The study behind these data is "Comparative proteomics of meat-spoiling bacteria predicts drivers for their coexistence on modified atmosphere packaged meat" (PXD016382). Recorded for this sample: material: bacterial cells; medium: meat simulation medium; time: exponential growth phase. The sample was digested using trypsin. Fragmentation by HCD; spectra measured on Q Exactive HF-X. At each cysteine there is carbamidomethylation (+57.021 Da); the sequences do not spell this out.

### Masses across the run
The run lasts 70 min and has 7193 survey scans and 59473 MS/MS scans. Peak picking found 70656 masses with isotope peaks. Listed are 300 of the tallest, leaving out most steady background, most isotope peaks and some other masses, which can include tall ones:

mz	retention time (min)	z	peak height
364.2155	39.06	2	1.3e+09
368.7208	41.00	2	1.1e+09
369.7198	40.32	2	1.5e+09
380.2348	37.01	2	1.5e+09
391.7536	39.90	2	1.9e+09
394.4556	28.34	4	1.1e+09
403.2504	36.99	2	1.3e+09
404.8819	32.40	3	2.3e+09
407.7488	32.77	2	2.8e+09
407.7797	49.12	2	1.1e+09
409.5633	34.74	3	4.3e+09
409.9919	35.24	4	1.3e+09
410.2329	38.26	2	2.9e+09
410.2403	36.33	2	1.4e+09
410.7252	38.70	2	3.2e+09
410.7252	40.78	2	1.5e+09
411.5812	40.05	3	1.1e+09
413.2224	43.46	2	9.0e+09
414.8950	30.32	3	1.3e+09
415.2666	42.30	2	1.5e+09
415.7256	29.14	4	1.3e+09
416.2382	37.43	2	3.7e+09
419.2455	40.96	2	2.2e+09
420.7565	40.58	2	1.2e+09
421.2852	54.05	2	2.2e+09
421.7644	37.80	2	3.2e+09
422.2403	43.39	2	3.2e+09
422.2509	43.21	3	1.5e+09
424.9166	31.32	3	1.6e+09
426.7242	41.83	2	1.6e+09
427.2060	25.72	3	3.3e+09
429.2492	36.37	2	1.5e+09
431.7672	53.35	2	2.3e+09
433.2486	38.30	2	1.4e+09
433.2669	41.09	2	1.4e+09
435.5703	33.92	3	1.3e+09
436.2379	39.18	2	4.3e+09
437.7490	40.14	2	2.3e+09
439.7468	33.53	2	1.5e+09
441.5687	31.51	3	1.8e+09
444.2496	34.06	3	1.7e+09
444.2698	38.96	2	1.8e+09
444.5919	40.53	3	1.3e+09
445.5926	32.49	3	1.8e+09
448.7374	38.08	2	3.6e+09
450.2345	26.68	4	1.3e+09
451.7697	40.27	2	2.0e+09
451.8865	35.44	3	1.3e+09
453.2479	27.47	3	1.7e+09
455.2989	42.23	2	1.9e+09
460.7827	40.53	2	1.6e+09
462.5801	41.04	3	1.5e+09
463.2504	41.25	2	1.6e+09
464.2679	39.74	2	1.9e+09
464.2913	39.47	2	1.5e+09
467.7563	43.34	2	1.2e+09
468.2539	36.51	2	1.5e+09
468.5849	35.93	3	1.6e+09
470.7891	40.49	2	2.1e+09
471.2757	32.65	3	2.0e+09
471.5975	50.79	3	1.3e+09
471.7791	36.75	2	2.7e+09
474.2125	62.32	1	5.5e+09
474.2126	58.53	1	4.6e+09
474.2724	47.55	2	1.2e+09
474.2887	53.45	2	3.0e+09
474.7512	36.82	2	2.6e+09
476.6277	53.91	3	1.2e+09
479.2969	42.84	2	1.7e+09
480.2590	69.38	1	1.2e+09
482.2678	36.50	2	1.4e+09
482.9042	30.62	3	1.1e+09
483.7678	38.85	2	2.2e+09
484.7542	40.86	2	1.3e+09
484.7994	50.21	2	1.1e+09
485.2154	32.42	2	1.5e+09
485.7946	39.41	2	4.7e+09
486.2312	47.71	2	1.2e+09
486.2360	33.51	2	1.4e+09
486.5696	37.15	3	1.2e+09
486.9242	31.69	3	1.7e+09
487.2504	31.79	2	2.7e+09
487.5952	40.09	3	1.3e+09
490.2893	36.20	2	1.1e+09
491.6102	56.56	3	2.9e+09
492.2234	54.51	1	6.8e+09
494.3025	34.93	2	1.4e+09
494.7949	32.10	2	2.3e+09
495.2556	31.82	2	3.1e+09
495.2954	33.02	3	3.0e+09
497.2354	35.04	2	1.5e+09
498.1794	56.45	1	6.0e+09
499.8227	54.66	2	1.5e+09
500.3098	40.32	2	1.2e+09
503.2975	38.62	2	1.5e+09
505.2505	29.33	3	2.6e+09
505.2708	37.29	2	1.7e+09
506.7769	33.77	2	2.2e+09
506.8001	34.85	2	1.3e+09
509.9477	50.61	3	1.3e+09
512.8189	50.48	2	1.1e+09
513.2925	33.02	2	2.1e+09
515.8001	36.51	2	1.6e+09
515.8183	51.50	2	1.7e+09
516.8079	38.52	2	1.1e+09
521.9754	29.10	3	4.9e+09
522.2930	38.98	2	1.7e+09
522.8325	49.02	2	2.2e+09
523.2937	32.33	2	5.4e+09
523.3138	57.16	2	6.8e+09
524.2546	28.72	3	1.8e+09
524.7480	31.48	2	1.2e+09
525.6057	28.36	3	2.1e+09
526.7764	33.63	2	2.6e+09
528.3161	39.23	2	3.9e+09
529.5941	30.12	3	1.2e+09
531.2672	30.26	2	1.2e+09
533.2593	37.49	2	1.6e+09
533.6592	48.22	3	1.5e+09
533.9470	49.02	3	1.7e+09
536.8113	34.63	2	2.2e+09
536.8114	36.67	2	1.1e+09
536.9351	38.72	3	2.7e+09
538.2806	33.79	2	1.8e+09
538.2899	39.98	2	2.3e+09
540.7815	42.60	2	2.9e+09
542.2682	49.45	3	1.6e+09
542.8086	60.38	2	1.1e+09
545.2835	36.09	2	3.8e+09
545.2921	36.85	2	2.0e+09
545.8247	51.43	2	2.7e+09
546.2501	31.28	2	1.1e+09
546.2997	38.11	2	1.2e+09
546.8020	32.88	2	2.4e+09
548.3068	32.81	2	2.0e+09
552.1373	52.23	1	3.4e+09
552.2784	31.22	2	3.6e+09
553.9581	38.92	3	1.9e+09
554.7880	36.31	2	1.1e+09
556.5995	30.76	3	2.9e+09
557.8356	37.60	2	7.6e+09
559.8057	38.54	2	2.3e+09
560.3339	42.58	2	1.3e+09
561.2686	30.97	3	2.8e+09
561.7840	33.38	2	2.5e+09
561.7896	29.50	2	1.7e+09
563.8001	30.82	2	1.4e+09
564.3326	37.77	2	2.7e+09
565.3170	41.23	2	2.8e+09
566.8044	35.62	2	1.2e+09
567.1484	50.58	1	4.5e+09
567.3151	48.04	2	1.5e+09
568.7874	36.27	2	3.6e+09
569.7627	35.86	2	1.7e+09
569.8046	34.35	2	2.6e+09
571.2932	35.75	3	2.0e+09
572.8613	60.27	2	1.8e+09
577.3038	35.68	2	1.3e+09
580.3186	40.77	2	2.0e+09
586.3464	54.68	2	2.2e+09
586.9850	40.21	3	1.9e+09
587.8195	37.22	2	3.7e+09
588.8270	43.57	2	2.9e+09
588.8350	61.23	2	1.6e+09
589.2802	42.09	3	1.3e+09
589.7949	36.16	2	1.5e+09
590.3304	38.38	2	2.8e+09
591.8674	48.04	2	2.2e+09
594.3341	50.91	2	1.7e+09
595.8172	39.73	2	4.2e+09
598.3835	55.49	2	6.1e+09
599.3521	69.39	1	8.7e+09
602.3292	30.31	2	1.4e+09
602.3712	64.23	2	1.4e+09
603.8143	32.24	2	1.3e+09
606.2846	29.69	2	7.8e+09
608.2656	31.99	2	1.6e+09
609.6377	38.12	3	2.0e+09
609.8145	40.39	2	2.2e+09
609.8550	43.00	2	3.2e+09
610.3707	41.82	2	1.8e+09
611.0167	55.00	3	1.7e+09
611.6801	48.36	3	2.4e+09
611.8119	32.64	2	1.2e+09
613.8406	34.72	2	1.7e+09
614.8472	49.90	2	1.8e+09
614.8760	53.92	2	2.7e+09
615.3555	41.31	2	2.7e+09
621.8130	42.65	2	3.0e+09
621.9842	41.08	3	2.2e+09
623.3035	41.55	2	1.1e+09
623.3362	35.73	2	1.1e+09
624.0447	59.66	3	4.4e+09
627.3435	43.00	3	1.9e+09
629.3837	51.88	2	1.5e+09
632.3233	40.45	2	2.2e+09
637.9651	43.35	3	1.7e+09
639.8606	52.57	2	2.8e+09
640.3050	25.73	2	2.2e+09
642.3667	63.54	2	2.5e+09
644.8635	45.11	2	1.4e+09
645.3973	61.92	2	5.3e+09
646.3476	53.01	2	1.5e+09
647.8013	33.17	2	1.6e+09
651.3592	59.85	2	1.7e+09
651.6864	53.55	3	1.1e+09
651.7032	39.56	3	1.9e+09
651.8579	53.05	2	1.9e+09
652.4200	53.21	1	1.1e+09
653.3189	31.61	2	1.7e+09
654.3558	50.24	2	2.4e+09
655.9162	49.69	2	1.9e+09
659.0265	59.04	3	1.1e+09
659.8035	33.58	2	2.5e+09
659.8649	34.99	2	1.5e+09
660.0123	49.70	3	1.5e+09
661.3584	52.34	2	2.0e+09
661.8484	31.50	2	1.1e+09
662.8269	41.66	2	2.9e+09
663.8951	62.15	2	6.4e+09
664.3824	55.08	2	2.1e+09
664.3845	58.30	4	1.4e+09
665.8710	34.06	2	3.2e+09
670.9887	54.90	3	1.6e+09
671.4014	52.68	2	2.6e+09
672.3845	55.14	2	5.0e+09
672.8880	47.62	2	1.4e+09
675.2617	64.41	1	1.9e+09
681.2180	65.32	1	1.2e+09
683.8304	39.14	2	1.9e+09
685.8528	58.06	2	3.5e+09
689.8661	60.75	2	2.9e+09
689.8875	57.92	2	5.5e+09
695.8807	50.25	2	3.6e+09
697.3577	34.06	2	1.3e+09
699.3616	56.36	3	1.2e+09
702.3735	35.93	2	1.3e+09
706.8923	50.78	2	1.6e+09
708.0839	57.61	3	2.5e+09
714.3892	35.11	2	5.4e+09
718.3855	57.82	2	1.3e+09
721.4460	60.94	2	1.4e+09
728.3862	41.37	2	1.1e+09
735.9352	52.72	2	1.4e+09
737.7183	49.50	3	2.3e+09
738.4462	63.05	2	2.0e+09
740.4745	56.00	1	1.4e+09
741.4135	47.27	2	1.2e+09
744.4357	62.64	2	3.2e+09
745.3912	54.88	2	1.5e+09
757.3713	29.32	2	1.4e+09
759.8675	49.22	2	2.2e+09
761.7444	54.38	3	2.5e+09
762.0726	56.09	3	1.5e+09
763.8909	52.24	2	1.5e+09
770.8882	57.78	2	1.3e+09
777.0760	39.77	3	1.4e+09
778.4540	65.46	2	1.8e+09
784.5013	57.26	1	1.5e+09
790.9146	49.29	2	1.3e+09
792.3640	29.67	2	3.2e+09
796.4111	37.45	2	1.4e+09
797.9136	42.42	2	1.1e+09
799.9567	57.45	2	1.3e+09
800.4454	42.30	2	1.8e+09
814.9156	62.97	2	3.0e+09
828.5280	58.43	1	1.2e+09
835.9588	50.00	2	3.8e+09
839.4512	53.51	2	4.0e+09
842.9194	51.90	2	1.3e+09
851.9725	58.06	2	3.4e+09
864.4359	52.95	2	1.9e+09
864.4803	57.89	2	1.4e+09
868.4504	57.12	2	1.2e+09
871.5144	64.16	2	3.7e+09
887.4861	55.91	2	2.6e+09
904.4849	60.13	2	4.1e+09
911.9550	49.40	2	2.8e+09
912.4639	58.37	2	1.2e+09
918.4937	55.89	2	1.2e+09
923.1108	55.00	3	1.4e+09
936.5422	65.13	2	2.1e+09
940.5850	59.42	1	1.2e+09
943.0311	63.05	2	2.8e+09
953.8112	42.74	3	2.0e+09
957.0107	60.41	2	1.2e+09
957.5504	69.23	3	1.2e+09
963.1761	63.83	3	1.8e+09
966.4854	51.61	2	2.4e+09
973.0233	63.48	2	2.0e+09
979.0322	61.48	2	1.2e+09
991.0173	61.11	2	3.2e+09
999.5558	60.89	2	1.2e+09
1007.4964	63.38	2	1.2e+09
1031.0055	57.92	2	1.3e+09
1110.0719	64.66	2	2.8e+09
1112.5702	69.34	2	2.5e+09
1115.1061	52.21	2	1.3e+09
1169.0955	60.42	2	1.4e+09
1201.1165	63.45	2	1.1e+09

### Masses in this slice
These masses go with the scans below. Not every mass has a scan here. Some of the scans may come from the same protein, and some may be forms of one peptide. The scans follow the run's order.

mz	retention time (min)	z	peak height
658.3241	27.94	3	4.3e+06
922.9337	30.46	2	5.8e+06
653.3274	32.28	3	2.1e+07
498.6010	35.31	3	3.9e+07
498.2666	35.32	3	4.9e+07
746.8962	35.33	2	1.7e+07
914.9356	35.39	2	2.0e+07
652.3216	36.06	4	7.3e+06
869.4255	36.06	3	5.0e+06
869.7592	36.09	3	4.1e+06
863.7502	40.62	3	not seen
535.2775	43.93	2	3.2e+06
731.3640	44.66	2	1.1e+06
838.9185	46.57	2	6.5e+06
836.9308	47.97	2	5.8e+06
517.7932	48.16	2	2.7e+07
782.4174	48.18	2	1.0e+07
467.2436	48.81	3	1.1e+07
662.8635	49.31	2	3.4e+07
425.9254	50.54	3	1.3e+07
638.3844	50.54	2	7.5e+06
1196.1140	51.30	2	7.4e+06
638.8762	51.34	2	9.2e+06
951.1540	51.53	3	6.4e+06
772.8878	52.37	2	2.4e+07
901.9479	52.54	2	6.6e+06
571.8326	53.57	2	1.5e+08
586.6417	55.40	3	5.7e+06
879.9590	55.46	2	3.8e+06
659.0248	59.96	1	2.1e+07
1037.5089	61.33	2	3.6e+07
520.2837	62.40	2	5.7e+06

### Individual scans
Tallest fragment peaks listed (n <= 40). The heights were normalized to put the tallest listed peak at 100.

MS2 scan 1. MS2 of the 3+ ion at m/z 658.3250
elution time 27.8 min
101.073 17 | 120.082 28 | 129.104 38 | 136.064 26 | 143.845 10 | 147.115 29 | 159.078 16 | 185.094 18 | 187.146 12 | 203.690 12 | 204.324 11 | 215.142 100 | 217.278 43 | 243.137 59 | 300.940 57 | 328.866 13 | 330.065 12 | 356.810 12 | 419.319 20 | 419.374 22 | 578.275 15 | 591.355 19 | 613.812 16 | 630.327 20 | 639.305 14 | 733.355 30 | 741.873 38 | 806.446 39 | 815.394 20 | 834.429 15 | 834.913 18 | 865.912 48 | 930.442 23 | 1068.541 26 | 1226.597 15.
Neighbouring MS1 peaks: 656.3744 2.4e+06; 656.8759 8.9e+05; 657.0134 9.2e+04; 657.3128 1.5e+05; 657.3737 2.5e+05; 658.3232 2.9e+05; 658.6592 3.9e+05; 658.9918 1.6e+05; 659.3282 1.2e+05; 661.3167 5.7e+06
What each peak is:
immonium Q 101.073
immonium F 120.082
y1-H2O 129.104
y1 147.115
internal-GT 159.078
a2 215.142
b2 243.137
y5 591.355
y11^2 613.812
y13-NH3^2 733.355
y13^2 741.873
y7 806.446
y14^2 815.394
y15^2 865.912
y16^2 930.442
y9 1068.541
y11 1226.597
Candidates: {"IETM(ox)QQGTDFSQQSTKK": "99%"}
Source protein: Uncharacterized protein (CKN69_04945, A0A7Z8G5R7)

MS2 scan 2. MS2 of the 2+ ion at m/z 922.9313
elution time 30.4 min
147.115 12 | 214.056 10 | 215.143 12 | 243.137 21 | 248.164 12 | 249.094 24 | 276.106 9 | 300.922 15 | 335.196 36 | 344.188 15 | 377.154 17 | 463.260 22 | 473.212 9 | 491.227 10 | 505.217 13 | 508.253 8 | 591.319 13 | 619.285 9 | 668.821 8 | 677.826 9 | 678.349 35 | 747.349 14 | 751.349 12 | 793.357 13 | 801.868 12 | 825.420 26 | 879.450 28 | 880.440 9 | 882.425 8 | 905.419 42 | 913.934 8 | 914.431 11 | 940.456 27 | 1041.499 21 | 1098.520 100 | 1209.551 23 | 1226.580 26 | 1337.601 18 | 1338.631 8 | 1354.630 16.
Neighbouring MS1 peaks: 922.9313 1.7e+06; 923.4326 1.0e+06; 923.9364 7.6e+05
Relative to scan 1, the neutral mass is about 128.11 Da lighter. Shared peaks include that scan's b2 and y1. Moved by the same mass, divided by the ion's charge: that scan's y5 to 463.260 (y4 here), y7 to 678.349 (y6 here), y9 to 940.456 (y8 here), y13^2 to 677.826 (y12^2 here), y14^2 to 751.349 (y13^2 here).
What each peak is:
y1 147.115
a2 215.143
b2 243.137
y2 248.164
internal-TM(ox) 249.094
internal-M(ox)Q 276.106
y3 335.196
b3 344.188
internal-TM(ox)Q 377.154
y4 463.260
b4-H2O 473.212
b4 491.227
internal-TM(ox)QQ 505.217
y5 591.319
b5 619.285
y12-H2O^2 668.821
y12^2 677.826
y6 678.349
b6 747.349
y13^2 751.349
y14-NH3^2 793.357
y14^2 801.868
y7 825.420
b8 905.419
parent-H2O^2 913.934
parent-NH3^2 914.431
y8 940.456
y9 1041.499
y10 1098.520
y11-NH3 1209.551
y11 1226.580
y12-NH3 1337.601
y12 1354.630
Candidates: {"IETM(ox)QQGTDFSQQSTK": "99%"}
Source protein: Uncharacterized protein (CKN69_04945, A0A7Z8G5R7)

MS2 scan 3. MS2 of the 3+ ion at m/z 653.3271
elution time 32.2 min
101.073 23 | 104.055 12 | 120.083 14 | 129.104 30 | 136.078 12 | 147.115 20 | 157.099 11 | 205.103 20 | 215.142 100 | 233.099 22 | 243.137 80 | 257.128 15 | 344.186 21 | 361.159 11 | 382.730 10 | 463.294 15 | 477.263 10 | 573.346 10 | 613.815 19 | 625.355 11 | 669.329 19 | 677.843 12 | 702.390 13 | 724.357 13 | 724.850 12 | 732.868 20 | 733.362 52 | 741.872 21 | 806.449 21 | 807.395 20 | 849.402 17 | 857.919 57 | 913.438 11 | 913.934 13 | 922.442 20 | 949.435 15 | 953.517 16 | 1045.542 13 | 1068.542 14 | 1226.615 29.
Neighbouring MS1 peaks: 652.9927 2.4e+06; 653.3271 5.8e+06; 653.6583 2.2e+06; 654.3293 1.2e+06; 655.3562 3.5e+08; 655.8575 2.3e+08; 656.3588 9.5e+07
What each peak is:
immonium Q 101.073
immonium M 104.055
immonium F 120.083
y1-H2O 129.104
y1 147.115
internal-TM-CO 205.103
a2 215.142
internal-TM 233.099
b2 243.137
internal-QQ 257.128
b3 344.186
internal-TMQ 361.159
y4 463.294
y8^2 477.263
y5-H2O 573.346
y11^2 613.815
y12-NH3^2 669.329
y12^2 677.843
y6-NH3 702.390
y13-H2O^2 732.868
y13-NH3^2 733.362
y13^2 741.872
y7 806.449
y14^2 807.395
y15-NH3^2 849.402
y15^2 857.919
y16-H2O^2 913.438
y16-NH3^2 913.934
y16^2 922.442
y8 953.517
y9 1068.542
y11 1226.615
Candidates: {"IETMQQGTDFSQQSTKK at M+1": "99%"}
Source protein: Uncharacterized protein (CKN69_04945, A0A7Z8G5R7)

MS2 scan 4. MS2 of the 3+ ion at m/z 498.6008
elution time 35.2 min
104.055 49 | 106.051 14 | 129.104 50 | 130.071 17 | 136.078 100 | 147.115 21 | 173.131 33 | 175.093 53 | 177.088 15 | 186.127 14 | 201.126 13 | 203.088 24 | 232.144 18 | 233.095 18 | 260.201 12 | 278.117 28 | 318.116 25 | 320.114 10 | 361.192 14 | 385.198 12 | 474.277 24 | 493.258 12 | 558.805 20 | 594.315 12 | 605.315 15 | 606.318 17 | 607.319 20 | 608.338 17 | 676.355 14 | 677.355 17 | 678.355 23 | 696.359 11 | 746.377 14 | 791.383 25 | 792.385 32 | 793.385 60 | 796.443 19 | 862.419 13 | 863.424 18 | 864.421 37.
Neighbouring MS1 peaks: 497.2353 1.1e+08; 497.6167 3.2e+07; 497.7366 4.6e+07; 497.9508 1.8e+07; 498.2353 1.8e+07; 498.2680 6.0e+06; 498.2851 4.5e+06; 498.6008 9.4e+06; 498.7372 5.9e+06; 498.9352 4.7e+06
What each peak is:
y1-H2O 129.104
immonium Y 136.078
y1 147.115
y2 260.201
b2 278.117
y8-H2O^2 493.258
y9^2 558.805
y10^2 608.338
y6 746.377
Candidates: {"YNVLEKENNELK at M+1": "85%", "something unlisted": "15%"}
Source protein: Uncharacterized protein (CKN69_04945, A0A7Z8G5R7)

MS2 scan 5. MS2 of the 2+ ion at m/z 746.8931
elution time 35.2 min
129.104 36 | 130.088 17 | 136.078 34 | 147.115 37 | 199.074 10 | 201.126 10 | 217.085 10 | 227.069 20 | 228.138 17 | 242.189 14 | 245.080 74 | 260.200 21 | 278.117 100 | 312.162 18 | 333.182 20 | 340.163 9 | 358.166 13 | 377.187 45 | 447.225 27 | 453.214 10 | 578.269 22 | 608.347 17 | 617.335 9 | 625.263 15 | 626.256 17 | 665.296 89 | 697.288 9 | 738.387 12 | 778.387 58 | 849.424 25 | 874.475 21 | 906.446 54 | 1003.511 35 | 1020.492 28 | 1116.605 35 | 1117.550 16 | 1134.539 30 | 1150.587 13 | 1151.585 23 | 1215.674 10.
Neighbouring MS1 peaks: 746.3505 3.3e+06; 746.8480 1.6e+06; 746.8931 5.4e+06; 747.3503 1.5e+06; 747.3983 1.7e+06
What each peak is:
y1-H2O 129.104
y1-NH3 130.088
immonium Y 136.078
y1 147.115
y2-H2O 242.189
y2 260.200
b2 278.117
b3 377.187
y10^2 608.347
y5 617.335
parent-NH3^2 738.387
y7 874.475
y8 1003.511
y9 1116.605
y10 1215.674
Candidates: {"YNVLEKENNELK": "99%"}
Source protein: Uncharacterized protein (CKN69_04945, A0A7Z8G5R7)
Likely co-fragmented peptide: EDINNGAISMNGEK [z=2] - b2 245.080, y3 333.182, b3 358.166, y4 447.225, y5 578.269, y7 778.387, y8 849.424, y9 906.446, y10 1020.492, y11 1134.539

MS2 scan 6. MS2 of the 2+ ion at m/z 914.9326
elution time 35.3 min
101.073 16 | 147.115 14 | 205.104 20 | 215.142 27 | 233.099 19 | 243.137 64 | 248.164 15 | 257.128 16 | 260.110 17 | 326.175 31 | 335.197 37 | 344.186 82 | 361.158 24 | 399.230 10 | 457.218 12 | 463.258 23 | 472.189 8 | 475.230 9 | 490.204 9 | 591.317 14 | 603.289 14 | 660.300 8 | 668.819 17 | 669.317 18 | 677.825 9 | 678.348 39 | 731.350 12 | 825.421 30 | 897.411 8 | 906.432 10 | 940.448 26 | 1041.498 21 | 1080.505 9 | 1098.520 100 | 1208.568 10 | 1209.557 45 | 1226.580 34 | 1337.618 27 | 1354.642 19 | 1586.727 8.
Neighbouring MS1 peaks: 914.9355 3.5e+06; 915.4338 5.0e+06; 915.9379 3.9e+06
Against scan 2, this peptide measures about 16.00 Da lighter. The peaks in common include that scan's y6, y7, y8, y9, y10, y11, y12 and y12^2. Moved by the same mass: that scan's b4 to 475.230, b5 to 603.289, b6 to 731.350.
What each peak is:
immonium Q 101.073
y1 147.115
internal-TM-CO 205.104
a2 215.142
internal-TM 233.099
b2 243.137
y2 248.164
internal-QQ 257.128
internal-MQ 260.110
b3-H2O 326.175
y3 335.197
b3 344.186
internal-TMQ 361.158
b4-H2O 457.218
y4 463.258
b4 475.230
internal-ETMQ 490.204
y5 591.317
b5 603.289
y12-H2O^2 668.819
y12-NH3^2 669.317
y12^2 677.825
y6 678.348
b6 731.350
y7 825.421
y8 940.448
y9 1041.498
y10-H2O 1080.505
y10 1098.520
y11-H2O 1208.568
y11-NH3 1209.557
y11 1226.580
y12-NH3 1337.618
y12 1354.642
y14 1586.727
Candidates: {"IETMQQGTDFSQQSTK": "99%"}
Source protein: Uncharacterized protein (CKN69_04945, A0A7Z8G5R7)

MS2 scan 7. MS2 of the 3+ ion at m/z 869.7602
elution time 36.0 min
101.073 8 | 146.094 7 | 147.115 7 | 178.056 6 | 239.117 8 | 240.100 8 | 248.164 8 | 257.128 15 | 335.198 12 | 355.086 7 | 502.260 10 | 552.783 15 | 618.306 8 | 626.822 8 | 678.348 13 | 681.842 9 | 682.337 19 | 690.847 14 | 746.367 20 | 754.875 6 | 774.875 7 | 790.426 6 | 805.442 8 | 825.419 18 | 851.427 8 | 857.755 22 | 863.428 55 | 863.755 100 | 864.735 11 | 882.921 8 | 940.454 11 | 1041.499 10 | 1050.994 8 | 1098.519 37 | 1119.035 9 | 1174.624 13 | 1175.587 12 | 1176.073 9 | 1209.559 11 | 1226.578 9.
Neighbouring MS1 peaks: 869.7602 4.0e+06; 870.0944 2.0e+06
What each peak is:
a1 101.073
y1 147.115
b2-H2O 239.117
b2-NH3 240.100
y2 248.164
b2 257.128
y3 335.198
b8-NH3^2 502.260
b9-NH3^2 552.783
b10-NH3^2 618.306
b10^2 626.822
y6 678.348
b11-H2O^2 681.842
b11-NH3^2 682.337
b11^2 690.847
b12-NH3^2 746.367
b12^2 754.875
b13-NH3^2 774.875
y7 825.419
parent-H2O^3 863.428
parent-NH3^3 863.755
b15-NH3^2 882.921
y8 940.454
y9 1041.499
y10 1098.519
y19^2 1119.035
y11-NH3 1209.559
y11 1226.578
Candidates: {"QQLHDRIETMQQGTDFSQQSTK at M+1": "99%"}
Source protein: Uncharacterized protein (CKN69_04945, A0A7Z8G5R7)

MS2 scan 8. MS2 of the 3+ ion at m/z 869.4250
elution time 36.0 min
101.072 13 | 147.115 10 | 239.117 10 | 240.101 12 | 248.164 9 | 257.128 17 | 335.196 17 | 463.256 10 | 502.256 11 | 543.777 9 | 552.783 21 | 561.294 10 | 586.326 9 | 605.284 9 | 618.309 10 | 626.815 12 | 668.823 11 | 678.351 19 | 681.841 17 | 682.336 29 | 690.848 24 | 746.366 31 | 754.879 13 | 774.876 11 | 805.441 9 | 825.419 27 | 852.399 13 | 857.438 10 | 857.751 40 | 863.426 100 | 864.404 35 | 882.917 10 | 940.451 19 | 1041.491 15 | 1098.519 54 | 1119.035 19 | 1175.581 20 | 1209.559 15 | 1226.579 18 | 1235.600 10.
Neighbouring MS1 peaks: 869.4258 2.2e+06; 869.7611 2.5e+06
Against scan 6, the neutral mass is about 777.40 Da heavier. Recurring here: scan 6's y3, y4, y6, y7, y8, y9, y10 and y11.
What each peak is:
a1 101.072
y1 147.115
b2-H2O 239.117
b2-NH3 240.101
y2 248.164
b2 257.128
y3 335.196
y4 463.256
b8-NH3^2 502.256
b9-NH3^2 552.783
b9^2 561.294
y11-NH3^2 605.284
b10-NH3^2 618.309
b10^2 626.815
y12-H2O^2 668.823
y6 678.351
b11-H2O^2 681.841
b11-NH3^2 682.336
b11^2 690.848
b12-NH3^2 746.366
b12^2 754.879
b13-NH3^2 774.876
y7 825.419
parent-H2O^3 863.426
b15-NH3^2 882.917
y8 940.451
y9 1041.491
y10 1098.519
y19^2 1119.035
y20^2 1175.581
y11-NH3 1209.559
y11 1226.579
b10-NH3 1235.600
Candidates: {"QQLHDRIETMQQGTDFSQQSTK": "99%"}
Source protein: Uncharacterized protein (CKN69_04945, A0A7Z8G5R7)

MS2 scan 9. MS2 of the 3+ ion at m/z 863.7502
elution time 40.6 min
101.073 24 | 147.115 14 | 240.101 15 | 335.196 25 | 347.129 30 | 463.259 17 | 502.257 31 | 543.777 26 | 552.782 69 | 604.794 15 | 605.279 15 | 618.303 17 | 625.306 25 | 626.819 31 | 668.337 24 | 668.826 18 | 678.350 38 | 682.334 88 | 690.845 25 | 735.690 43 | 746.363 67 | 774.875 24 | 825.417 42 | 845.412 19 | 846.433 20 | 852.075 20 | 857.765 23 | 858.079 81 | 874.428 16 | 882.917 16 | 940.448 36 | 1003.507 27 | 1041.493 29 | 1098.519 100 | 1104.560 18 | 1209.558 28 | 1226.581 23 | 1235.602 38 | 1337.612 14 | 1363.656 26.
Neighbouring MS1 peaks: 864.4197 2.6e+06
Compared with scan 8, this peptide measures about 17.02 Da lighter. Shared peaks include scan 8's y3, y4, y6, y7, y8, y9, y10 and y11. Shifted by that mass, divided by the ion's charge: that scan's b2 to 240.101, b9^2 to 552.782, b10^2 to 618.303, b11^2 to 682.334, b12^2 to 746.363.
What each peak is:
immonium Q 101.073
y1 147.115
b2 240.101
y3 335.196
y4 463.259
b8^2 502.257
b9-H2O^2 543.777
b9^2 552.782
b5 605.279
b10^2 618.303
y6 678.350
b11^2 682.334
b12^2 746.363
b13^2 774.875
y7 825.417
parent-NH3^3 858.079
b15^2 882.917
y8 940.448
b8 1003.507
y9 1041.493
y10 1098.519
b9 1104.560
y11-NH3 1209.558
y11 1226.581
b10 1235.602
y12-NH3 1337.612
b11 1363.656
Candidates: {"(pyro)-QQLHDRIETMQQGTDFSQQSTK": "99%"}
Source protein: Uncharacterized protein (CKN69_04945, A0A7Z8G5R7)

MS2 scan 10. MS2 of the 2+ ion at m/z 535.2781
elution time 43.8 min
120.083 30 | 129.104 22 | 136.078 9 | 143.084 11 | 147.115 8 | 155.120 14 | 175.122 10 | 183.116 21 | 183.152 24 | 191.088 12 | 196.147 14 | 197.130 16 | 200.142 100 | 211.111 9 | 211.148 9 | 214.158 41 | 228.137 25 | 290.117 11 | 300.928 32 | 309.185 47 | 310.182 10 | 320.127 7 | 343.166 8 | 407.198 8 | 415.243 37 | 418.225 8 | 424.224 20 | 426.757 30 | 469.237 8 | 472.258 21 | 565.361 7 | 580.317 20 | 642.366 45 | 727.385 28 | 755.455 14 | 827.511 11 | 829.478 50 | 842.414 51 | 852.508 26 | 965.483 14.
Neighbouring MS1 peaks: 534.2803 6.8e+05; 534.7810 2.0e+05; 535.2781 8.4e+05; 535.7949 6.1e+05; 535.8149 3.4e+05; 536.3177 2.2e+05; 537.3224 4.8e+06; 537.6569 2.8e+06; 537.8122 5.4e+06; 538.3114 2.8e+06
What each peak is:
immonium F 120.083
y1-H2O 129.104
immonium Y 136.078
y1 147.115
a2 200.142
b2-NH3 211.111
b2 228.137
y2 310.182
internal-DFG 320.127
b3 343.166
y3-NH3 407.198
y3 424.224
y5 580.317
y6 727.385
y7 842.414
Candidates: {"NIDFGVNYK": "50%", "NLDFGVNYK": "50%"}
The sequence fits with Ile and with Leu.
Source protein: DUF1351 domain-containing protein (MX635_06125, A0AAW8RAS7)

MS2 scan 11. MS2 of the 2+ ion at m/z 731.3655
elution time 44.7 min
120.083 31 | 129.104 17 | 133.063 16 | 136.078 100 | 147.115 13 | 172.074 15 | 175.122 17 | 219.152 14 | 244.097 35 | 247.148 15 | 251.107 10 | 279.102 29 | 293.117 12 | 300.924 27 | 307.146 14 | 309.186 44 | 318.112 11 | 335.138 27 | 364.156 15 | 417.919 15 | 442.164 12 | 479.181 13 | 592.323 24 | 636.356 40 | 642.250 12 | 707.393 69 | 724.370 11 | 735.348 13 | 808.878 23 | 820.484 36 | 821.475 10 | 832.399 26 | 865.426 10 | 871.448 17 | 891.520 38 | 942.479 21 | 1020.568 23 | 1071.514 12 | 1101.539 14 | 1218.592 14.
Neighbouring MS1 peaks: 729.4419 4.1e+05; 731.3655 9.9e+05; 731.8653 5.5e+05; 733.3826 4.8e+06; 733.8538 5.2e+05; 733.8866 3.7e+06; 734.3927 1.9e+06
What each peak is:
immonium F 120.083
immonium Y 136.078
y1 175.122
a2 251.107
b2 279.102
internal-YE 293.117
internal-YEA 364.156
b3 442.164
internal-DYEA 479.181
y10^2 592.323
y5 636.356
b5 642.250
y6 707.393
y7 820.484
y8 891.520
y9 1020.568
Candidates: {"YDYEAIAGKFER": "99%"}
Source protein: Uncharacterized protein (CKN69_04945, A0A7Z8G5R7)

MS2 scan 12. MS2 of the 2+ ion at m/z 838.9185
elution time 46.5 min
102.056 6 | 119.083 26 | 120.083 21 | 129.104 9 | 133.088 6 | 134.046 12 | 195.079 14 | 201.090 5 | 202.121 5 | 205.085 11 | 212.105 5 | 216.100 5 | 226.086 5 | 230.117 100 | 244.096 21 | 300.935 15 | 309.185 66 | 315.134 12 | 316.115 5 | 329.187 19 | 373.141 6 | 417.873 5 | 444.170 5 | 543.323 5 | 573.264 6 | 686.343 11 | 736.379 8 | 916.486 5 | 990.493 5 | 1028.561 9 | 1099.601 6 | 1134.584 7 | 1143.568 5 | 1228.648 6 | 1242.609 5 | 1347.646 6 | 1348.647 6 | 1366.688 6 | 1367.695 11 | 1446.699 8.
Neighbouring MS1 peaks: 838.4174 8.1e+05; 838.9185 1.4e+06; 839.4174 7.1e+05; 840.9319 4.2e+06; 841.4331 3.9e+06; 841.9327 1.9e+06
What each peak is:
immonium E 102.056
y1 134.046
internal-AE 201.090
a2 202.121
y2 205.085
b2-H2O 212.105
internal-EN-CO 216.100
internal-EN-H2O 226.086
b2 230.117
internal-EN 244.096
internal-AEN 315.134
y3-H2O 316.115
b3 329.187
internal-ENE 373.141
b5 573.264
b6 686.343
b13^2 736.379
y9 990.493
b9 1028.561
b10 1099.601
b11 1228.648
y12 1347.646
y12 iso1 1348.647
y13 1446.699
Candidates: {"TQVDELKTLAENEAD at M+1": "99%"}
Source protein: Uncharacterized protein (CKN69_04945, A0A7Z8G5R7)

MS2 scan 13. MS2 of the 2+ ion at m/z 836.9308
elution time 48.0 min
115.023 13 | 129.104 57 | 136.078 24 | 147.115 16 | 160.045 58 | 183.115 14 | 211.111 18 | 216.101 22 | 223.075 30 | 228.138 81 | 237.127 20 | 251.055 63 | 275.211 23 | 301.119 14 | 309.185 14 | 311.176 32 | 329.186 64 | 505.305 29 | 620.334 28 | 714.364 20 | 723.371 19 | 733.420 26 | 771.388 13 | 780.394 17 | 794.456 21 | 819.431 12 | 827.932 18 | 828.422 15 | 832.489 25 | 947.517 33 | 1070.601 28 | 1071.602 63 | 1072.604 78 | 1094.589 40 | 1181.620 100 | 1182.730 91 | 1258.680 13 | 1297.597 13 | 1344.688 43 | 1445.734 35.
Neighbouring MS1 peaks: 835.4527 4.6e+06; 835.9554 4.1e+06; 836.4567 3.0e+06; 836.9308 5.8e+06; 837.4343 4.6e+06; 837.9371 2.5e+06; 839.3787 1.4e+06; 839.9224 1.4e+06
What each peak is:
y1-H2O 129.104
immonium Y 136.078
y1 147.115
b2-NH3 211.111
internal-NT 216.101
b2 228.138
y2 275.211
b3-H2O 311.176
b3 329.186
y4 505.305
y5 620.334
y12-H2O^2 714.364
y12^2 723.371
y6 733.420
y13-H2O^2 771.388
y13^2 780.394
parent-H2O^2 827.932
parent-NH3^2 828.422
y7 832.489
y8 947.517
y9 1094.589
y10 1181.620
y11 1344.688
y12 1445.734
Candidates: {"INTYSFDVLDTEKK": "90%"}
Source protein: Uncharacterized protein (CKN69_04945, A0A7Z8G5R7)

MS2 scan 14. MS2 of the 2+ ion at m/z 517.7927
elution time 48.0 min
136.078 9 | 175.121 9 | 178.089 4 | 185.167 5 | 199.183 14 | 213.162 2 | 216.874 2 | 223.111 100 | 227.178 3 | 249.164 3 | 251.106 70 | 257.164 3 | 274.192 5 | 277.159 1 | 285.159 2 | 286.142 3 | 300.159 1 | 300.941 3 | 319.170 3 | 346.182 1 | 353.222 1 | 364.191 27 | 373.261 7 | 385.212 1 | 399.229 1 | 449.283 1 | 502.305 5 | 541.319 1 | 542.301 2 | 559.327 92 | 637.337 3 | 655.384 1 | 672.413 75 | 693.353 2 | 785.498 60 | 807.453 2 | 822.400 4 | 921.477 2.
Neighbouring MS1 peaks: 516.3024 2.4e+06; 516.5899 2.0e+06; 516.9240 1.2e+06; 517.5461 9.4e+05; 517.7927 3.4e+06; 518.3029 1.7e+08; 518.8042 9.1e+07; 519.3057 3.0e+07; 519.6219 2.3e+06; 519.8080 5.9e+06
What each peak is:
y1 175.121
a3 257.164
y2 274.192
b3 285.159
y5^2 319.170
y5 637.337
y7 807.453
y8 921.477
Candidates: {"LNGLFTDVR": "90%"}
Source protein: Uncharacterized protein (CKN69_04945, A0A7Z8G5R7)
Likely co-fragmented peptide: SYLIGEVVR [z=2] - b2 251.106, b3 364.191, y3 373.261, y4 502.305, y5 559.327, y6 672.413, y7 785.498

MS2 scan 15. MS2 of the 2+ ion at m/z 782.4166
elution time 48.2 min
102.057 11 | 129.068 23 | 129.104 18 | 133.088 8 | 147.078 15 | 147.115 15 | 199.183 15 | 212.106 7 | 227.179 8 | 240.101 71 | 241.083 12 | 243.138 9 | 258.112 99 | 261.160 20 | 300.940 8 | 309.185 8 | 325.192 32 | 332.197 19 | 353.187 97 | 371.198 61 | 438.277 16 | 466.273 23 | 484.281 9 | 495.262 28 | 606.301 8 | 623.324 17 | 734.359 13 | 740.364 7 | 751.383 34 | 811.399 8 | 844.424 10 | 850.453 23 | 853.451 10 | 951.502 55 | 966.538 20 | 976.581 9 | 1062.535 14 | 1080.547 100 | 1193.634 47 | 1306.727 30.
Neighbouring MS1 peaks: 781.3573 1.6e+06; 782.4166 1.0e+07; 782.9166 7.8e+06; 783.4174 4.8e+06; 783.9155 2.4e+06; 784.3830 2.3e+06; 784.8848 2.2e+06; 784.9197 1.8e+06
What each peak is:
a1 102.057
y1-H2O 129.104
y1 147.115
internal-LI-CO 199.183
internal-LI 227.179
b2-H2O 240.101
b2-NH3 241.083
internal-IE 243.138
b2 258.112
y2 261.160
y3 332.197
b3-H2O 353.187
b3 371.198
b4-H2O 466.273
b4 484.281
y4 495.262
y5-NH3 606.301
y5 623.324
y6-NH3 734.359
y6 751.383
y7 850.453
y8 951.502
y9-H2O 1062.535
y9 1080.547
y10 1193.634
y11 1306.727
Candidates: {"EQLIETVQQYANK": "99%"}
Source protein: DUF1351 domain-containing protein (MX635_06125, A0AAW8RAS7)

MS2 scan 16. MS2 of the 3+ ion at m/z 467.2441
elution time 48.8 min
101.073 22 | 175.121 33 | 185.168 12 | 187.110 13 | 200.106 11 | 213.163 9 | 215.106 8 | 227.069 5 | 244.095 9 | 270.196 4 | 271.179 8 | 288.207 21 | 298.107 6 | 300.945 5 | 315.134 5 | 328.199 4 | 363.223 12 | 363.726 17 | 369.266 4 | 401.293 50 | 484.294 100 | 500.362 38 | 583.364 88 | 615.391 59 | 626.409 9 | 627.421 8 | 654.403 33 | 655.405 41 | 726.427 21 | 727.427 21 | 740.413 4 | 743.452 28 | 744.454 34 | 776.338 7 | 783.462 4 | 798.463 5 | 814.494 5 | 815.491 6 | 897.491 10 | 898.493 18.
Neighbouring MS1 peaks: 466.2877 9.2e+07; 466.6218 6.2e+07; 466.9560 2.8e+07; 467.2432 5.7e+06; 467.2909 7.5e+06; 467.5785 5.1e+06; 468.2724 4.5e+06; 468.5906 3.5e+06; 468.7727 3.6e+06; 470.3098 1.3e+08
What each peak is:
y1 175.121
y6 740.413
Candidates: {"IDSTGWLSHLDR": "60%", "something unlisted": "40%"}
Source protein: DUF1351 domain-containing protein (MX635_06125, A0AAW8RAS7), if the peptide is right

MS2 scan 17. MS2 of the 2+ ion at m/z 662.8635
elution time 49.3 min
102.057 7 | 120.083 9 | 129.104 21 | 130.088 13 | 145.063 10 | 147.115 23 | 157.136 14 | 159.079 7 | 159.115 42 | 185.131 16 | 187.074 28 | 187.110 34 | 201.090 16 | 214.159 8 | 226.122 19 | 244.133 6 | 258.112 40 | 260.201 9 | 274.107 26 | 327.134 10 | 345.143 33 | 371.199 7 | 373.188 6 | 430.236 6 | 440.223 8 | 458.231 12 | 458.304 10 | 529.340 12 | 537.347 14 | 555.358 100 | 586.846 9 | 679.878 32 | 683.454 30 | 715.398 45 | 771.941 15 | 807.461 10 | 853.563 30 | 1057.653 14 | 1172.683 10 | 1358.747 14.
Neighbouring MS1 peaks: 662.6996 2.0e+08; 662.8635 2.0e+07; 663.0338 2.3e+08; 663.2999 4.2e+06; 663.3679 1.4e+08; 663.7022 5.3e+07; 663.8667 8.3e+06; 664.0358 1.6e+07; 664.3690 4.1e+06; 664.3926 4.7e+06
What each peak is:
y1-NH3 130.088
y1 147.115
a2 214.159
b4-H2O 440.223
b4 458.231
Candidates: {"QLTDTIELYTK": "60%", "TGARRTDGSYIK": "10%", "something unlisted": "30%"}
More than one peptide fits the precursor and some of the fragments.
Source protein: Uncharacterized protein (CKN69_04945, A0A7Z8G5R7), if the peptide is right

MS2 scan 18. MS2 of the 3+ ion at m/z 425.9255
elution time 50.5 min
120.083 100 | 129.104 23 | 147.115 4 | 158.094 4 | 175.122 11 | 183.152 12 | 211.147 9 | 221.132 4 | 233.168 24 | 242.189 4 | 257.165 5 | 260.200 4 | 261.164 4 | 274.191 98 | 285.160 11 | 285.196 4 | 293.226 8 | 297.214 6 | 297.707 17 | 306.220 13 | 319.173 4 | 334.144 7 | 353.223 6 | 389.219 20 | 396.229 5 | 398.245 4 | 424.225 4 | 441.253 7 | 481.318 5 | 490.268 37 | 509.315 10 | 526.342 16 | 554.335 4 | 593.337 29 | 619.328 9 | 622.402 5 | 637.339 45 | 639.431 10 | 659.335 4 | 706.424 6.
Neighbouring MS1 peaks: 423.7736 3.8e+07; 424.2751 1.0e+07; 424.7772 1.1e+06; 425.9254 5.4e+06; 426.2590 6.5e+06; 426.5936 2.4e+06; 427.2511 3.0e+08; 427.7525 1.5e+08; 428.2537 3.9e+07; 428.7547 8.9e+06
Against scan 14, the neutral mass is about 241.18 Da heavier. Recurring here: that scan's y1, y2, y5 and y5^2. Shifted by that mass: scan 14's b3 to 526.342 (b5 here).
What each peak is:
immonium F 120.083
y1-NH3 158.094
y1 175.122
internal-LF-CO 233.168
b2 242.189
y2-NH3 257.165
internal-LF 261.164
y2 274.191
internal-LNG 285.160
y5^2 319.173
y3 389.219
internal-LNGL 398.245
y4 490.268
b5-NH3 509.315
b5 526.342
y5-H2O 619.328
b6-NH3 622.402
y5 637.339
b6 639.431
Candidates: {"LKLNGLFTDVR": "99%"}
Source protein: Uncharacterized protein (CKN69_04945, A0A7Z8G5R7)

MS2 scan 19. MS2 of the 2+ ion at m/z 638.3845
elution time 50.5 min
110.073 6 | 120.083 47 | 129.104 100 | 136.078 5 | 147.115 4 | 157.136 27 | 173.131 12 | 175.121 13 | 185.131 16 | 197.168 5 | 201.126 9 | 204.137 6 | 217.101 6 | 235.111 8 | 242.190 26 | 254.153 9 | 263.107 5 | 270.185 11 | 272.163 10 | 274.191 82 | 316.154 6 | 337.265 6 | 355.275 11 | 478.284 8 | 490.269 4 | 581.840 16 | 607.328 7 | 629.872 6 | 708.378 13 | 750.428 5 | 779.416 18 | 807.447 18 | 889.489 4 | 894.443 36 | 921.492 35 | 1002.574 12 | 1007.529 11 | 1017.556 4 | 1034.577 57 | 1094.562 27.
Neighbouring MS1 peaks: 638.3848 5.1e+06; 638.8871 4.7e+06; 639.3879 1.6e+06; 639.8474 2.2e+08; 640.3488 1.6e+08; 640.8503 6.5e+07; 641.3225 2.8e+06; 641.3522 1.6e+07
Same neutral mass as scan 18, at another charge and at about the same time. The peaks in common include scan 18's b2, y1, y2 and y4.
What each peak is:
immonium F 120.083
y1 175.121
b2 242.190
y2 274.191
internal-TDV 316.154
b3-H2O 337.265
b3 355.275
y4 490.269
y10^2 581.840
parent-NH3^2 629.872
y6 750.428
y7 807.447
y8 921.492
b9 1002.574
y9-NH3 1017.556
y9 1034.577
Candidates: {"LKLNGLFTDVR": "99%"}
Source protein: Uncharacterized protein (CKN69_04945, A0A7Z8G5R7)

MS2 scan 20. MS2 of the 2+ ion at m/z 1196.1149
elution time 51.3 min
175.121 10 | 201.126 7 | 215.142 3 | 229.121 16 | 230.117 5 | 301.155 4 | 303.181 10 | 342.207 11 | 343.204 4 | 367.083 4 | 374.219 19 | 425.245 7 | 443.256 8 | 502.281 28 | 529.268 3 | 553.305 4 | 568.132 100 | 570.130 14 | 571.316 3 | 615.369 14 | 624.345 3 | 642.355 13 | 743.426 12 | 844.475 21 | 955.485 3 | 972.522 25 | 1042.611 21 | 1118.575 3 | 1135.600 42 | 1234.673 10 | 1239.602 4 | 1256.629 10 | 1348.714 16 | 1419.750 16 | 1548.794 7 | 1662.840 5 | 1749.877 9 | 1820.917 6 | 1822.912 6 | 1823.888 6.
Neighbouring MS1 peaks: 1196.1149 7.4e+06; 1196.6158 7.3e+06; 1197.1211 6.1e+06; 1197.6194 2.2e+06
What each peak is:
y1 175.121
a2 201.126
internal-IT 215.142
b2 229.121
internal-TQ 230.117
internal-TQA 301.155
y2 303.181
b3 342.207
internal-ITQ 343.204
y3 374.219
b4-H2O 425.245
b4 443.256
y4 502.281
b5-H2O 553.305
b5 571.316
y5 615.369
b6-H2O 624.345
b6 642.355
y6 743.426
y7 844.475
y9-NH3 1118.575
y9 1135.600
y10 1234.673
b12-NH3 1239.602
b12 1256.629
y11 1348.714
y12 1419.750
y13 1548.794
y14 1662.840
y15 1749.877
y16 1820.917
Candidates: {"DIITQASNEANVYQTQIQAQR": "99%"}
Source protein: Uncharacterized protein (CKN69_04945, A0A7Z8G5R7)

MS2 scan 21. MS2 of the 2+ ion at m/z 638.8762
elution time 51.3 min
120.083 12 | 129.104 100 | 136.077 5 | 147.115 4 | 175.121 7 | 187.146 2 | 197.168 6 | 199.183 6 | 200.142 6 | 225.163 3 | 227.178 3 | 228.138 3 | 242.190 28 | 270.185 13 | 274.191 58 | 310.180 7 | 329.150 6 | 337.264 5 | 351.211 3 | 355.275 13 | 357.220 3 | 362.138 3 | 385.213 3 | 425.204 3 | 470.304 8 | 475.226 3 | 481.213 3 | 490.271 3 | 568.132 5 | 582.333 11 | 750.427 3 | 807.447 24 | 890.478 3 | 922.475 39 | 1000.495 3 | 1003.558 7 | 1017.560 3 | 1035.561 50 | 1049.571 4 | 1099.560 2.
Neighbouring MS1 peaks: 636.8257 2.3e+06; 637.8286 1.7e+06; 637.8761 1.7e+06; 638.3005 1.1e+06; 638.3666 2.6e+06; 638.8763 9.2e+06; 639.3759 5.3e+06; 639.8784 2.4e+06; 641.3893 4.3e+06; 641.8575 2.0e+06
Relative to scan 18, this peptide measures about 0.98 Da heavier. Recurring here: that scan's b2, y1, y2 and y4.
What each peak is:
immonium F 120.083
y1 175.121
b2-NH3 225.163
b2 242.190
y2 274.191
b3-H2O 337.264
b3 355.275
internal-KLN(deam) 357.220
b4 470.304
y4 490.271
y10^2 582.333
y6 750.427
y7 807.447
y8 922.475
b9 1003.558
y9 1035.561
Candidates: {"LKLN(deam)GLFTDVR": "99%"}
Source protein: Uncharacterized protein (CKN69_04945, A0A7Z8G5R7)

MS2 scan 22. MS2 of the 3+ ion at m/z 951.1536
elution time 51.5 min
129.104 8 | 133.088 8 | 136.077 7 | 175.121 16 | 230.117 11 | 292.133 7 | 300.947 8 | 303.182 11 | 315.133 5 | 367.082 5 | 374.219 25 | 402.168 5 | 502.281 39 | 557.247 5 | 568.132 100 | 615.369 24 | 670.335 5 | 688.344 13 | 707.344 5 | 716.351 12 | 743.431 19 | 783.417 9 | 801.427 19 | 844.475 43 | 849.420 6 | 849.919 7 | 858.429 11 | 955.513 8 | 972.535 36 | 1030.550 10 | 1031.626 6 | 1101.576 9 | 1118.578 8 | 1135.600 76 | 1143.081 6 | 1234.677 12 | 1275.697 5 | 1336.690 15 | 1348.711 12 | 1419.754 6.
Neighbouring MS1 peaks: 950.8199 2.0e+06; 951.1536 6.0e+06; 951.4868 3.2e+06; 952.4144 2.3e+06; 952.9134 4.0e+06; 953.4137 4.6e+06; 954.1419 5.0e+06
What each peak is:
immonium Y 136.077
y1 175.121
internal-TQ 230.117
internal-YQ 292.133
y2 303.182
internal-NEA 315.133
y3 374.219
internal-ASNE 402.168
y4 502.281
b5-H2O 557.247
y5 615.369
b6-H2O 670.335
b6 688.344
b13-H2O^2 707.344
b13^2 716.351
y6 743.431
b7-H2O 783.417
b7 801.427
y7 844.475
b16-H2O^2 849.420
b16-NH3^2 849.919
b16^2 858.429
y8-NH3 955.513
y8 972.535
b10 1101.576
y9-NH3 1118.578
y9 1135.600
y10 1234.677
y11 1348.711
y12 1419.754
Candidates: {"EMAKDIITQASNEANVYQTQIQAQR at M+1": "99%"}
Source protein: Uncharacterized protein (CKN69_04945, A0A7Z8G5R7)

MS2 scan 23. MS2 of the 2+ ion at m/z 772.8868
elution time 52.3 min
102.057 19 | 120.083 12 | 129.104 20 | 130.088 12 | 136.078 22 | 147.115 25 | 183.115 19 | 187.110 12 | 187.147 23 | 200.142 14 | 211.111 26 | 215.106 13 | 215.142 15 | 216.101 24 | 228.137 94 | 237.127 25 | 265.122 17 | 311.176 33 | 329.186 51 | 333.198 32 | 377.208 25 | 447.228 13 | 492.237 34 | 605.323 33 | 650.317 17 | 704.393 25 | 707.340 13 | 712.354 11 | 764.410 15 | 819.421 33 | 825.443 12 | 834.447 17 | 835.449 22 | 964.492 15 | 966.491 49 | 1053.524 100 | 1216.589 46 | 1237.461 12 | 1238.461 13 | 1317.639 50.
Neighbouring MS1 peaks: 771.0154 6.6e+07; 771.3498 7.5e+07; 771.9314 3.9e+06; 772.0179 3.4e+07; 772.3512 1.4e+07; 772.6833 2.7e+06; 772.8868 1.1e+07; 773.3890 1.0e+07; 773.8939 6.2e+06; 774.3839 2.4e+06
Relative to scan 13, the neutral mass is about 128.09 Da lighter. Shared peaks include scan 13's b2, b3 and y1. Shifted by that mass: scan 13's y4 to 377.208 (y3 here), y5 to 492.237 (y4 here), y6 to 605.323 (y5 here), y7 to 704.393 (y6 here), y8 to 819.421 (y7 here).
What each peak is:
immonium E 102.057
immonium F 120.083
y1-H2O 129.104
y1-NH3 130.088
immonium Y 136.078
y1 147.115
internal-DV-CO 187.110
a2 200.142
b2-NH3 211.111
internal-DV 215.106
internal-NT 216.101
b2 228.137
internal-TY-CO 237.127
internal-TY 265.122
b3-H2O 311.176
b3 329.186
y3 377.208
y4 492.237
y5 605.323
y11-H2O^2 650.317
y6 704.393
y12-H2O^2 707.340
y7 819.421
y8 966.491
y10 1216.589
y11 1317.639
Candidates: {"INTYSFDVLDTEK": "99%"}
Source protein: Uncharacterized protein (CKN69_04945, A0A7Z8G5R7)

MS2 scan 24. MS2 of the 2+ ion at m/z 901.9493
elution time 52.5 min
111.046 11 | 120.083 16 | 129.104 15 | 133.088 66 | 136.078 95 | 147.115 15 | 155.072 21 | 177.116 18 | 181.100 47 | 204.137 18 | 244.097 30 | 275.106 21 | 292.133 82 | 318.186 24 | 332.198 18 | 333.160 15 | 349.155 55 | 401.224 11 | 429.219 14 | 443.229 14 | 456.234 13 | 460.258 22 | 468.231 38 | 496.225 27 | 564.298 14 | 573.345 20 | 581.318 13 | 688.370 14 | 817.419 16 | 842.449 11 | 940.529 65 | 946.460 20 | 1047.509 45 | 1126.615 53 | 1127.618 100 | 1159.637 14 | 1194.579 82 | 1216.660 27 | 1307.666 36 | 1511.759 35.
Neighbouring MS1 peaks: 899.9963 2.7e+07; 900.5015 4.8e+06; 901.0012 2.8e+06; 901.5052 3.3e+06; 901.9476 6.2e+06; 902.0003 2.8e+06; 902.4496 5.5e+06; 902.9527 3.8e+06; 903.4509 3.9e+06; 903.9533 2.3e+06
What each peak is:
immonium F 120.083
y1-H2O 129.104
immonium Y 136.078
y1 147.115
y2 204.137
b2-NH3 275.106
b2 292.133
internal-GFI 318.186
y3 332.198
internal-QGF 333.160
b3 349.155
y4-NH3 443.229
y4 460.258
a4 468.231
b4 496.225
y5 573.345
y6 688.370
y7 817.419
y8 946.460
y9 1047.509
y10 1194.579
y11 1307.666
y13 1511.759
Candidates: {"YQGFIFTEEDIQQGK": "99%"}
Source protein: DUF1351 domain-containing protein (MX635_06125, A0AAW8RAS7)

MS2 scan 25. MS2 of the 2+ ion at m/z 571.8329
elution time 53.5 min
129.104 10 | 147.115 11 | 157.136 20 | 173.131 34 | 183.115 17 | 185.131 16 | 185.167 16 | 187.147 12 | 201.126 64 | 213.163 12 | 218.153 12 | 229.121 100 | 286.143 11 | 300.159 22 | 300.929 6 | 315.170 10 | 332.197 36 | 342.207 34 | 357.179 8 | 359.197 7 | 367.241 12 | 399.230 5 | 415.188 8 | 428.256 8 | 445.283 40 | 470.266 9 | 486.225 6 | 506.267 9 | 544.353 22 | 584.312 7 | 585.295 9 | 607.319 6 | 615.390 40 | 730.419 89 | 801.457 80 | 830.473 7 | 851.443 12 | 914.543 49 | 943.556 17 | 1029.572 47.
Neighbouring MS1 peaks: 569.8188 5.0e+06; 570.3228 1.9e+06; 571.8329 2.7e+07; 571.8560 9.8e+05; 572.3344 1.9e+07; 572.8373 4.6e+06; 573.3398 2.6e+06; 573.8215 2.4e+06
What each peak is:
y1-H2O 129.104
y1 147.115
internal-LA-CO 157.136
internal-LA 185.131
internal-VL-CO 185.167
a2 201.126
internal-VL 213.163
y2 218.153
b2 229.121
internal-DAV 286.143
internal-DLA 300.159
y3-NH3 315.170
y3 332.197
b3 342.207
internal-ADAV 357.179
internal-DAVL 399.230
internal-DLAD 415.188
y4-NH3 428.256
y4 445.283
y5 544.353
y6 615.390
y7 730.419
y8 801.457
y9 914.543
y10 1029.572
Candidates: {"IDLADAVLNAK": "99%"}
Source protein: Uncharacterized protein (CKN69_04945, A0A7Z8G5R7)

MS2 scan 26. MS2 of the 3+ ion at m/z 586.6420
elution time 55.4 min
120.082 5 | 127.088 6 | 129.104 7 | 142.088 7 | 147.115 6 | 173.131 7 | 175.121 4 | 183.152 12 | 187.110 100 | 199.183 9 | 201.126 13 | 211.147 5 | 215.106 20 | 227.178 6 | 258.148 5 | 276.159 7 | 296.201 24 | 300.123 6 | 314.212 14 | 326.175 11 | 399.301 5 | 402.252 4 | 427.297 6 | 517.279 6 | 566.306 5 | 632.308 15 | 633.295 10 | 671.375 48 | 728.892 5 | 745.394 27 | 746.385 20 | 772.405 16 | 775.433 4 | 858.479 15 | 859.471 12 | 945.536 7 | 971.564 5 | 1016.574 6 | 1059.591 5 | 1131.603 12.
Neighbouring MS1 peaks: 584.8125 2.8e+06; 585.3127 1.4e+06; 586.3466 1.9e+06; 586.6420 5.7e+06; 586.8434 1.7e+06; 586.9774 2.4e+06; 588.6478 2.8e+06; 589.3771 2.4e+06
What each peak is:
y1-H2O 129.104
y1 147.115
internal-PI-CO 183.152
a2 187.110
internal-PI 211.147
b2 215.106
y2-H2O 258.148
y2 276.159
internal-SDP 300.123
internal-DPI 326.175
y10^2 566.306
y12^2 671.375
y13^2 728.892
y14^2 772.405
y6 775.433
y8 945.536
y9 1016.574
y10 1131.603
Candidates: {"DVSDPIDAGIKELEEK": "99%"}
Source protein: DUF1351 domain-containing protein (MX635_06125, A0AAW8RAS7)
Likely co-fragmented peptide: LSLLIDDINR [z=2] - y1 175.121, b2 201.126, b3 314.212, y3 402.252, b4 427.297, y4 517.279, y5 632.308, y6 745.394, y7 858.479, y8 971.564

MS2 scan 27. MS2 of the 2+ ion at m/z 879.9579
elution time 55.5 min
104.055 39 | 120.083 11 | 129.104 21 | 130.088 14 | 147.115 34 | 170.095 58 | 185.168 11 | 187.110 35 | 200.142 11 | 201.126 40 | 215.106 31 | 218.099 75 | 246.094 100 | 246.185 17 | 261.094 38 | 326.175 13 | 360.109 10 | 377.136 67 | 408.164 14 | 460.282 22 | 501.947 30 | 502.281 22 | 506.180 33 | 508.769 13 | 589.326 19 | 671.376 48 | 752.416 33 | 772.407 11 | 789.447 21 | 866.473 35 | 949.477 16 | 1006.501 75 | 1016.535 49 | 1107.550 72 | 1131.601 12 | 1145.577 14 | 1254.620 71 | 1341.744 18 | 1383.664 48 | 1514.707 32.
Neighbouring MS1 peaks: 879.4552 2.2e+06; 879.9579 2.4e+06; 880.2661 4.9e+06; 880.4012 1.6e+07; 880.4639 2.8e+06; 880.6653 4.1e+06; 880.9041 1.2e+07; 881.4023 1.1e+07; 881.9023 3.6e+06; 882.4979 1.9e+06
What each peak is:
y1-H2O 129.104
y1-NH3 130.088
y1 147.115
a2 187.110
b2 215.106
y12^2 671.376
y14^2 772.407
y10 1131.601
y12 1341.744
Candidates: {"DVSDPIDAGIKELEEK at M+1": "75%", "something unlisted": "25%"}
Source protein: DUF1351 domain-containing protein (MX635_06125, A0AAW8RAS7), if the peptide is right

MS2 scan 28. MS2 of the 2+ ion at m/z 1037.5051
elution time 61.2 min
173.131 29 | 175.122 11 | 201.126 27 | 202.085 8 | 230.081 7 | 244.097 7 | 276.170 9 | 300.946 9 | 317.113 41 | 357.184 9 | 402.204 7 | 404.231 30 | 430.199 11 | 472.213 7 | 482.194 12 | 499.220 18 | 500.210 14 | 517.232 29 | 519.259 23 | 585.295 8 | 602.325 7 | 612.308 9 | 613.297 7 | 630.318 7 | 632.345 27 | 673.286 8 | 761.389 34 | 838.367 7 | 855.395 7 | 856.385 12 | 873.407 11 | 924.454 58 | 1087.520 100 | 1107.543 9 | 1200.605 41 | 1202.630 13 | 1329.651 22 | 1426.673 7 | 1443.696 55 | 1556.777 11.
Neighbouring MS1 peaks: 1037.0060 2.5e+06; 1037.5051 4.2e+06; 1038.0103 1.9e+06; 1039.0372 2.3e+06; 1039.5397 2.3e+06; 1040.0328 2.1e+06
What each peak is:
a2 173.131
y1 175.122
b2 201.126
internal-SN 202.085
internal-ND 230.081
internal-NE 244.097
y2 276.170
internal-SND 317.113
internal-INE 357.184
b4 402.204
y3 404.231
internal-LSND 430.199
internal-DINE 472.213
b5-H2O 499.220
b5-NH3 500.210
b5 517.232
y4 519.259
a6 602.325
b6-H2O 612.308
b6-NH3 613.297
b6 630.318
y5 632.345
y6 761.389
b8-H2O 855.395
b8-NH3 856.385
b8 873.407
y7 924.454
y8 1087.520
y9 1200.605
y10 1329.651
y11-NH3 1426.673
y11 1443.696
y12 1556.777
Candidates: {"SLSNDINEIYYELDQTR at M+1": "99%"}
Source protein: Uncharacterized protein (CKN69_04945, A0A7Z8G5R7)

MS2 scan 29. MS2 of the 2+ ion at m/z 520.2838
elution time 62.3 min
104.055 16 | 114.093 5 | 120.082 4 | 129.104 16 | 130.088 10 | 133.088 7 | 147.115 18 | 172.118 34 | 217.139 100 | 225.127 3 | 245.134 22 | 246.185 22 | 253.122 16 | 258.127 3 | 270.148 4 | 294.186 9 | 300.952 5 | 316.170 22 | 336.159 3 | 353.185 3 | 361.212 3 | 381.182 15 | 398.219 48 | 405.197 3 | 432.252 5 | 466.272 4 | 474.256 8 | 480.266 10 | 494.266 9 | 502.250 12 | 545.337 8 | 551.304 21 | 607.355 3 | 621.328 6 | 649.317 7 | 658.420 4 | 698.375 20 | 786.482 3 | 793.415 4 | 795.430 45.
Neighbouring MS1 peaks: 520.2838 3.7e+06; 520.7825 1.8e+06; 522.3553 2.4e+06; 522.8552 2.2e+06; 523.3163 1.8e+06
What each peak is:
immonium M 104.055
immonium F 120.082
y1-H2O 129.104
y1-NH3 130.088
y1 147.115
a2 217.139
b2 245.134
internal-AW 258.127
y2 294.186
internal-PFA 316.170
y6^2 398.219
internal-FAW 405.197
y3 480.266
internal-PFAW 502.250
y4 551.304
y5 698.375
y6 795.430
Candidates: {"MLPFAWFK": "99%"}
Source protein: Uncharacterized protein (CKN69_04945, A0A7Z8G5R7)

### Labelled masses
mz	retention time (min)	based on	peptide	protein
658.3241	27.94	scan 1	IETM(ox)QQGTDFSQQSTKK	Uncharacterized protein (A0A7Z8G5R7)
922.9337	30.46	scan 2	IETM(ox)QQGTDFSQQSTK	Uncharacterized protein (A0A7Z8G5R7)
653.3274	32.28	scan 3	IETMQQGTDFSQQSTKK at M+1	Uncharacterized protein (A0A7Z8G5R7)
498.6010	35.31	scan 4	YNVLEKENNELK at M+1	Uncharacterized protein (A0A7Z8G5R7)
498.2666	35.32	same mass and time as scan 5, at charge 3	YNVLEKENNELK	Uncharacterized protein (A0A7Z8G5R7)
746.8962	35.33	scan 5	YNVLEKENNELK	Uncharacterized protein (A0A7Z8G5R7)
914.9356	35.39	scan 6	IETMQQGTDFSQQSTK	Uncharacterized protein (A0A7Z8G5R7)
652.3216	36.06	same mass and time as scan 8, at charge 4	QQLHDRIETMQQGTDFSQQSTK	Uncharacterized protein (A0A7Z8G5R7)
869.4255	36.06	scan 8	QQLHDRIETMQQGTDFSQQSTK	Uncharacterized protein (A0A7Z8G5R7)
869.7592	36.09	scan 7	QQLHDRIETMQQGTDFSQQSTK at M+1	Uncharacterized protein (A0A7Z8G5R7)
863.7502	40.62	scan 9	(pyro)-QQLHDRIETMQQGTDFSQQSTK	Uncharacterized protein (A0A7Z8G5R7)
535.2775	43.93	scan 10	NIDFGVNYK (I or L uncertain)	DUF1351 domain-containing protein (A0AAW8RAS7)
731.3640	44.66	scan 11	YDYEAIAGKFER	Uncharacterized protein (A0A7Z8G5R7)
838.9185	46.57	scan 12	TQVDELKTLAENEAD at M+1	Uncharacterized protein (A0A7Z8G5R7)
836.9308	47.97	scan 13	INTYSFDVLDTEKK	Uncharacterized protein (A0A7Z8G5R7)
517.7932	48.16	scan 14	LNGLFTDVR	Uncharacterized protein (A0A7Z8G5R7)
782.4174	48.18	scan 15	EQLIETVQQYANK	DUF1351 domain-containing protein (A0AAW8RAS7)
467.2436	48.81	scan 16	IDSTGWLSHLDR (uncertain)	DUF1351 domain-containing protein (A0AAW8RAS7), if the peptide is right
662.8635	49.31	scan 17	QLTDTIELYTK (uncertain)	Uncharacterized protein (A0A7Z8G5R7), if the peptide is right
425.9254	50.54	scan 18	LKLNGLFTDVR	Uncharacterized protein (A0A7Z8G5R7)
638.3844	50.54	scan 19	LKLNGLFTDVR	Uncharacterized protein (A0A7Z8G5R7)
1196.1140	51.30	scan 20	DIITQASNEANVYQTQIQAQR	Uncharacterized protein (A0A7Z8G5R7)
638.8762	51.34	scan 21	LKLN(deam)GLFTDVR	Uncharacterized protein (A0A7Z8G5R7)
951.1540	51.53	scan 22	EMAKDIITQASNEANVYQTQIQAQR at M+1	Uncharacterized protein (A0A7Z8G5R7)
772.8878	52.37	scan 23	INTYSFDVLDTEK	Uncharacterized protein (A0A7Z8G5R7)
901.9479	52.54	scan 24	YQGFIFTEEDIQQGK	DUF1351 domain-containing protein (A0AAW8RAS7)
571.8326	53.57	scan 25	IDLADAVLNAK	Uncharacterized protein (A0A7Z8G5R7)
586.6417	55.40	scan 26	DVSDPIDAGIKELEEK	DUF1351 domain-containing protein (A0AAW8RAS7)
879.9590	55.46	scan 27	DVSDPIDAGIKELEEK at M+1 (uncertain)	DUF1351 domain-containing protein (A0AAW8RAS7), if the peptide is right
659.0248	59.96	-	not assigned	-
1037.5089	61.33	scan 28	SLSNDINEIYYELDQTR at M+1	Uncharacterized protein (A0A7Z8G5R7)
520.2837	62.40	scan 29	MLPFAWFK	Uncharacterized protein (A0A7Z8G5R7)

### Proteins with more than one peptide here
- Scans 1, 2, 3, 4, 5, 6, 7, 8, 9, 11, 12, 13, 14, 18, 19, 20, 21, 22, 23, 25, 28 and 29: 15 peptides of Uncharacterized protein (CKN69_04945, A0A7Z8G5R7). These scans cover residues 1-8, 54-65, 96-118, 144-157, 161-172, 180-215 and 217-259 of its 259 residues. Scan 17 may belong here too.
- Scans 10, 15, 24 and 26: 4 peptides of DUF1351 domain-containing protein (MX635_06125, A0AAW8RAS7). These scans cover residues 8-16, 26-53 and 97-112 of its 257 residues. Scans 16 and 27 may belong here too.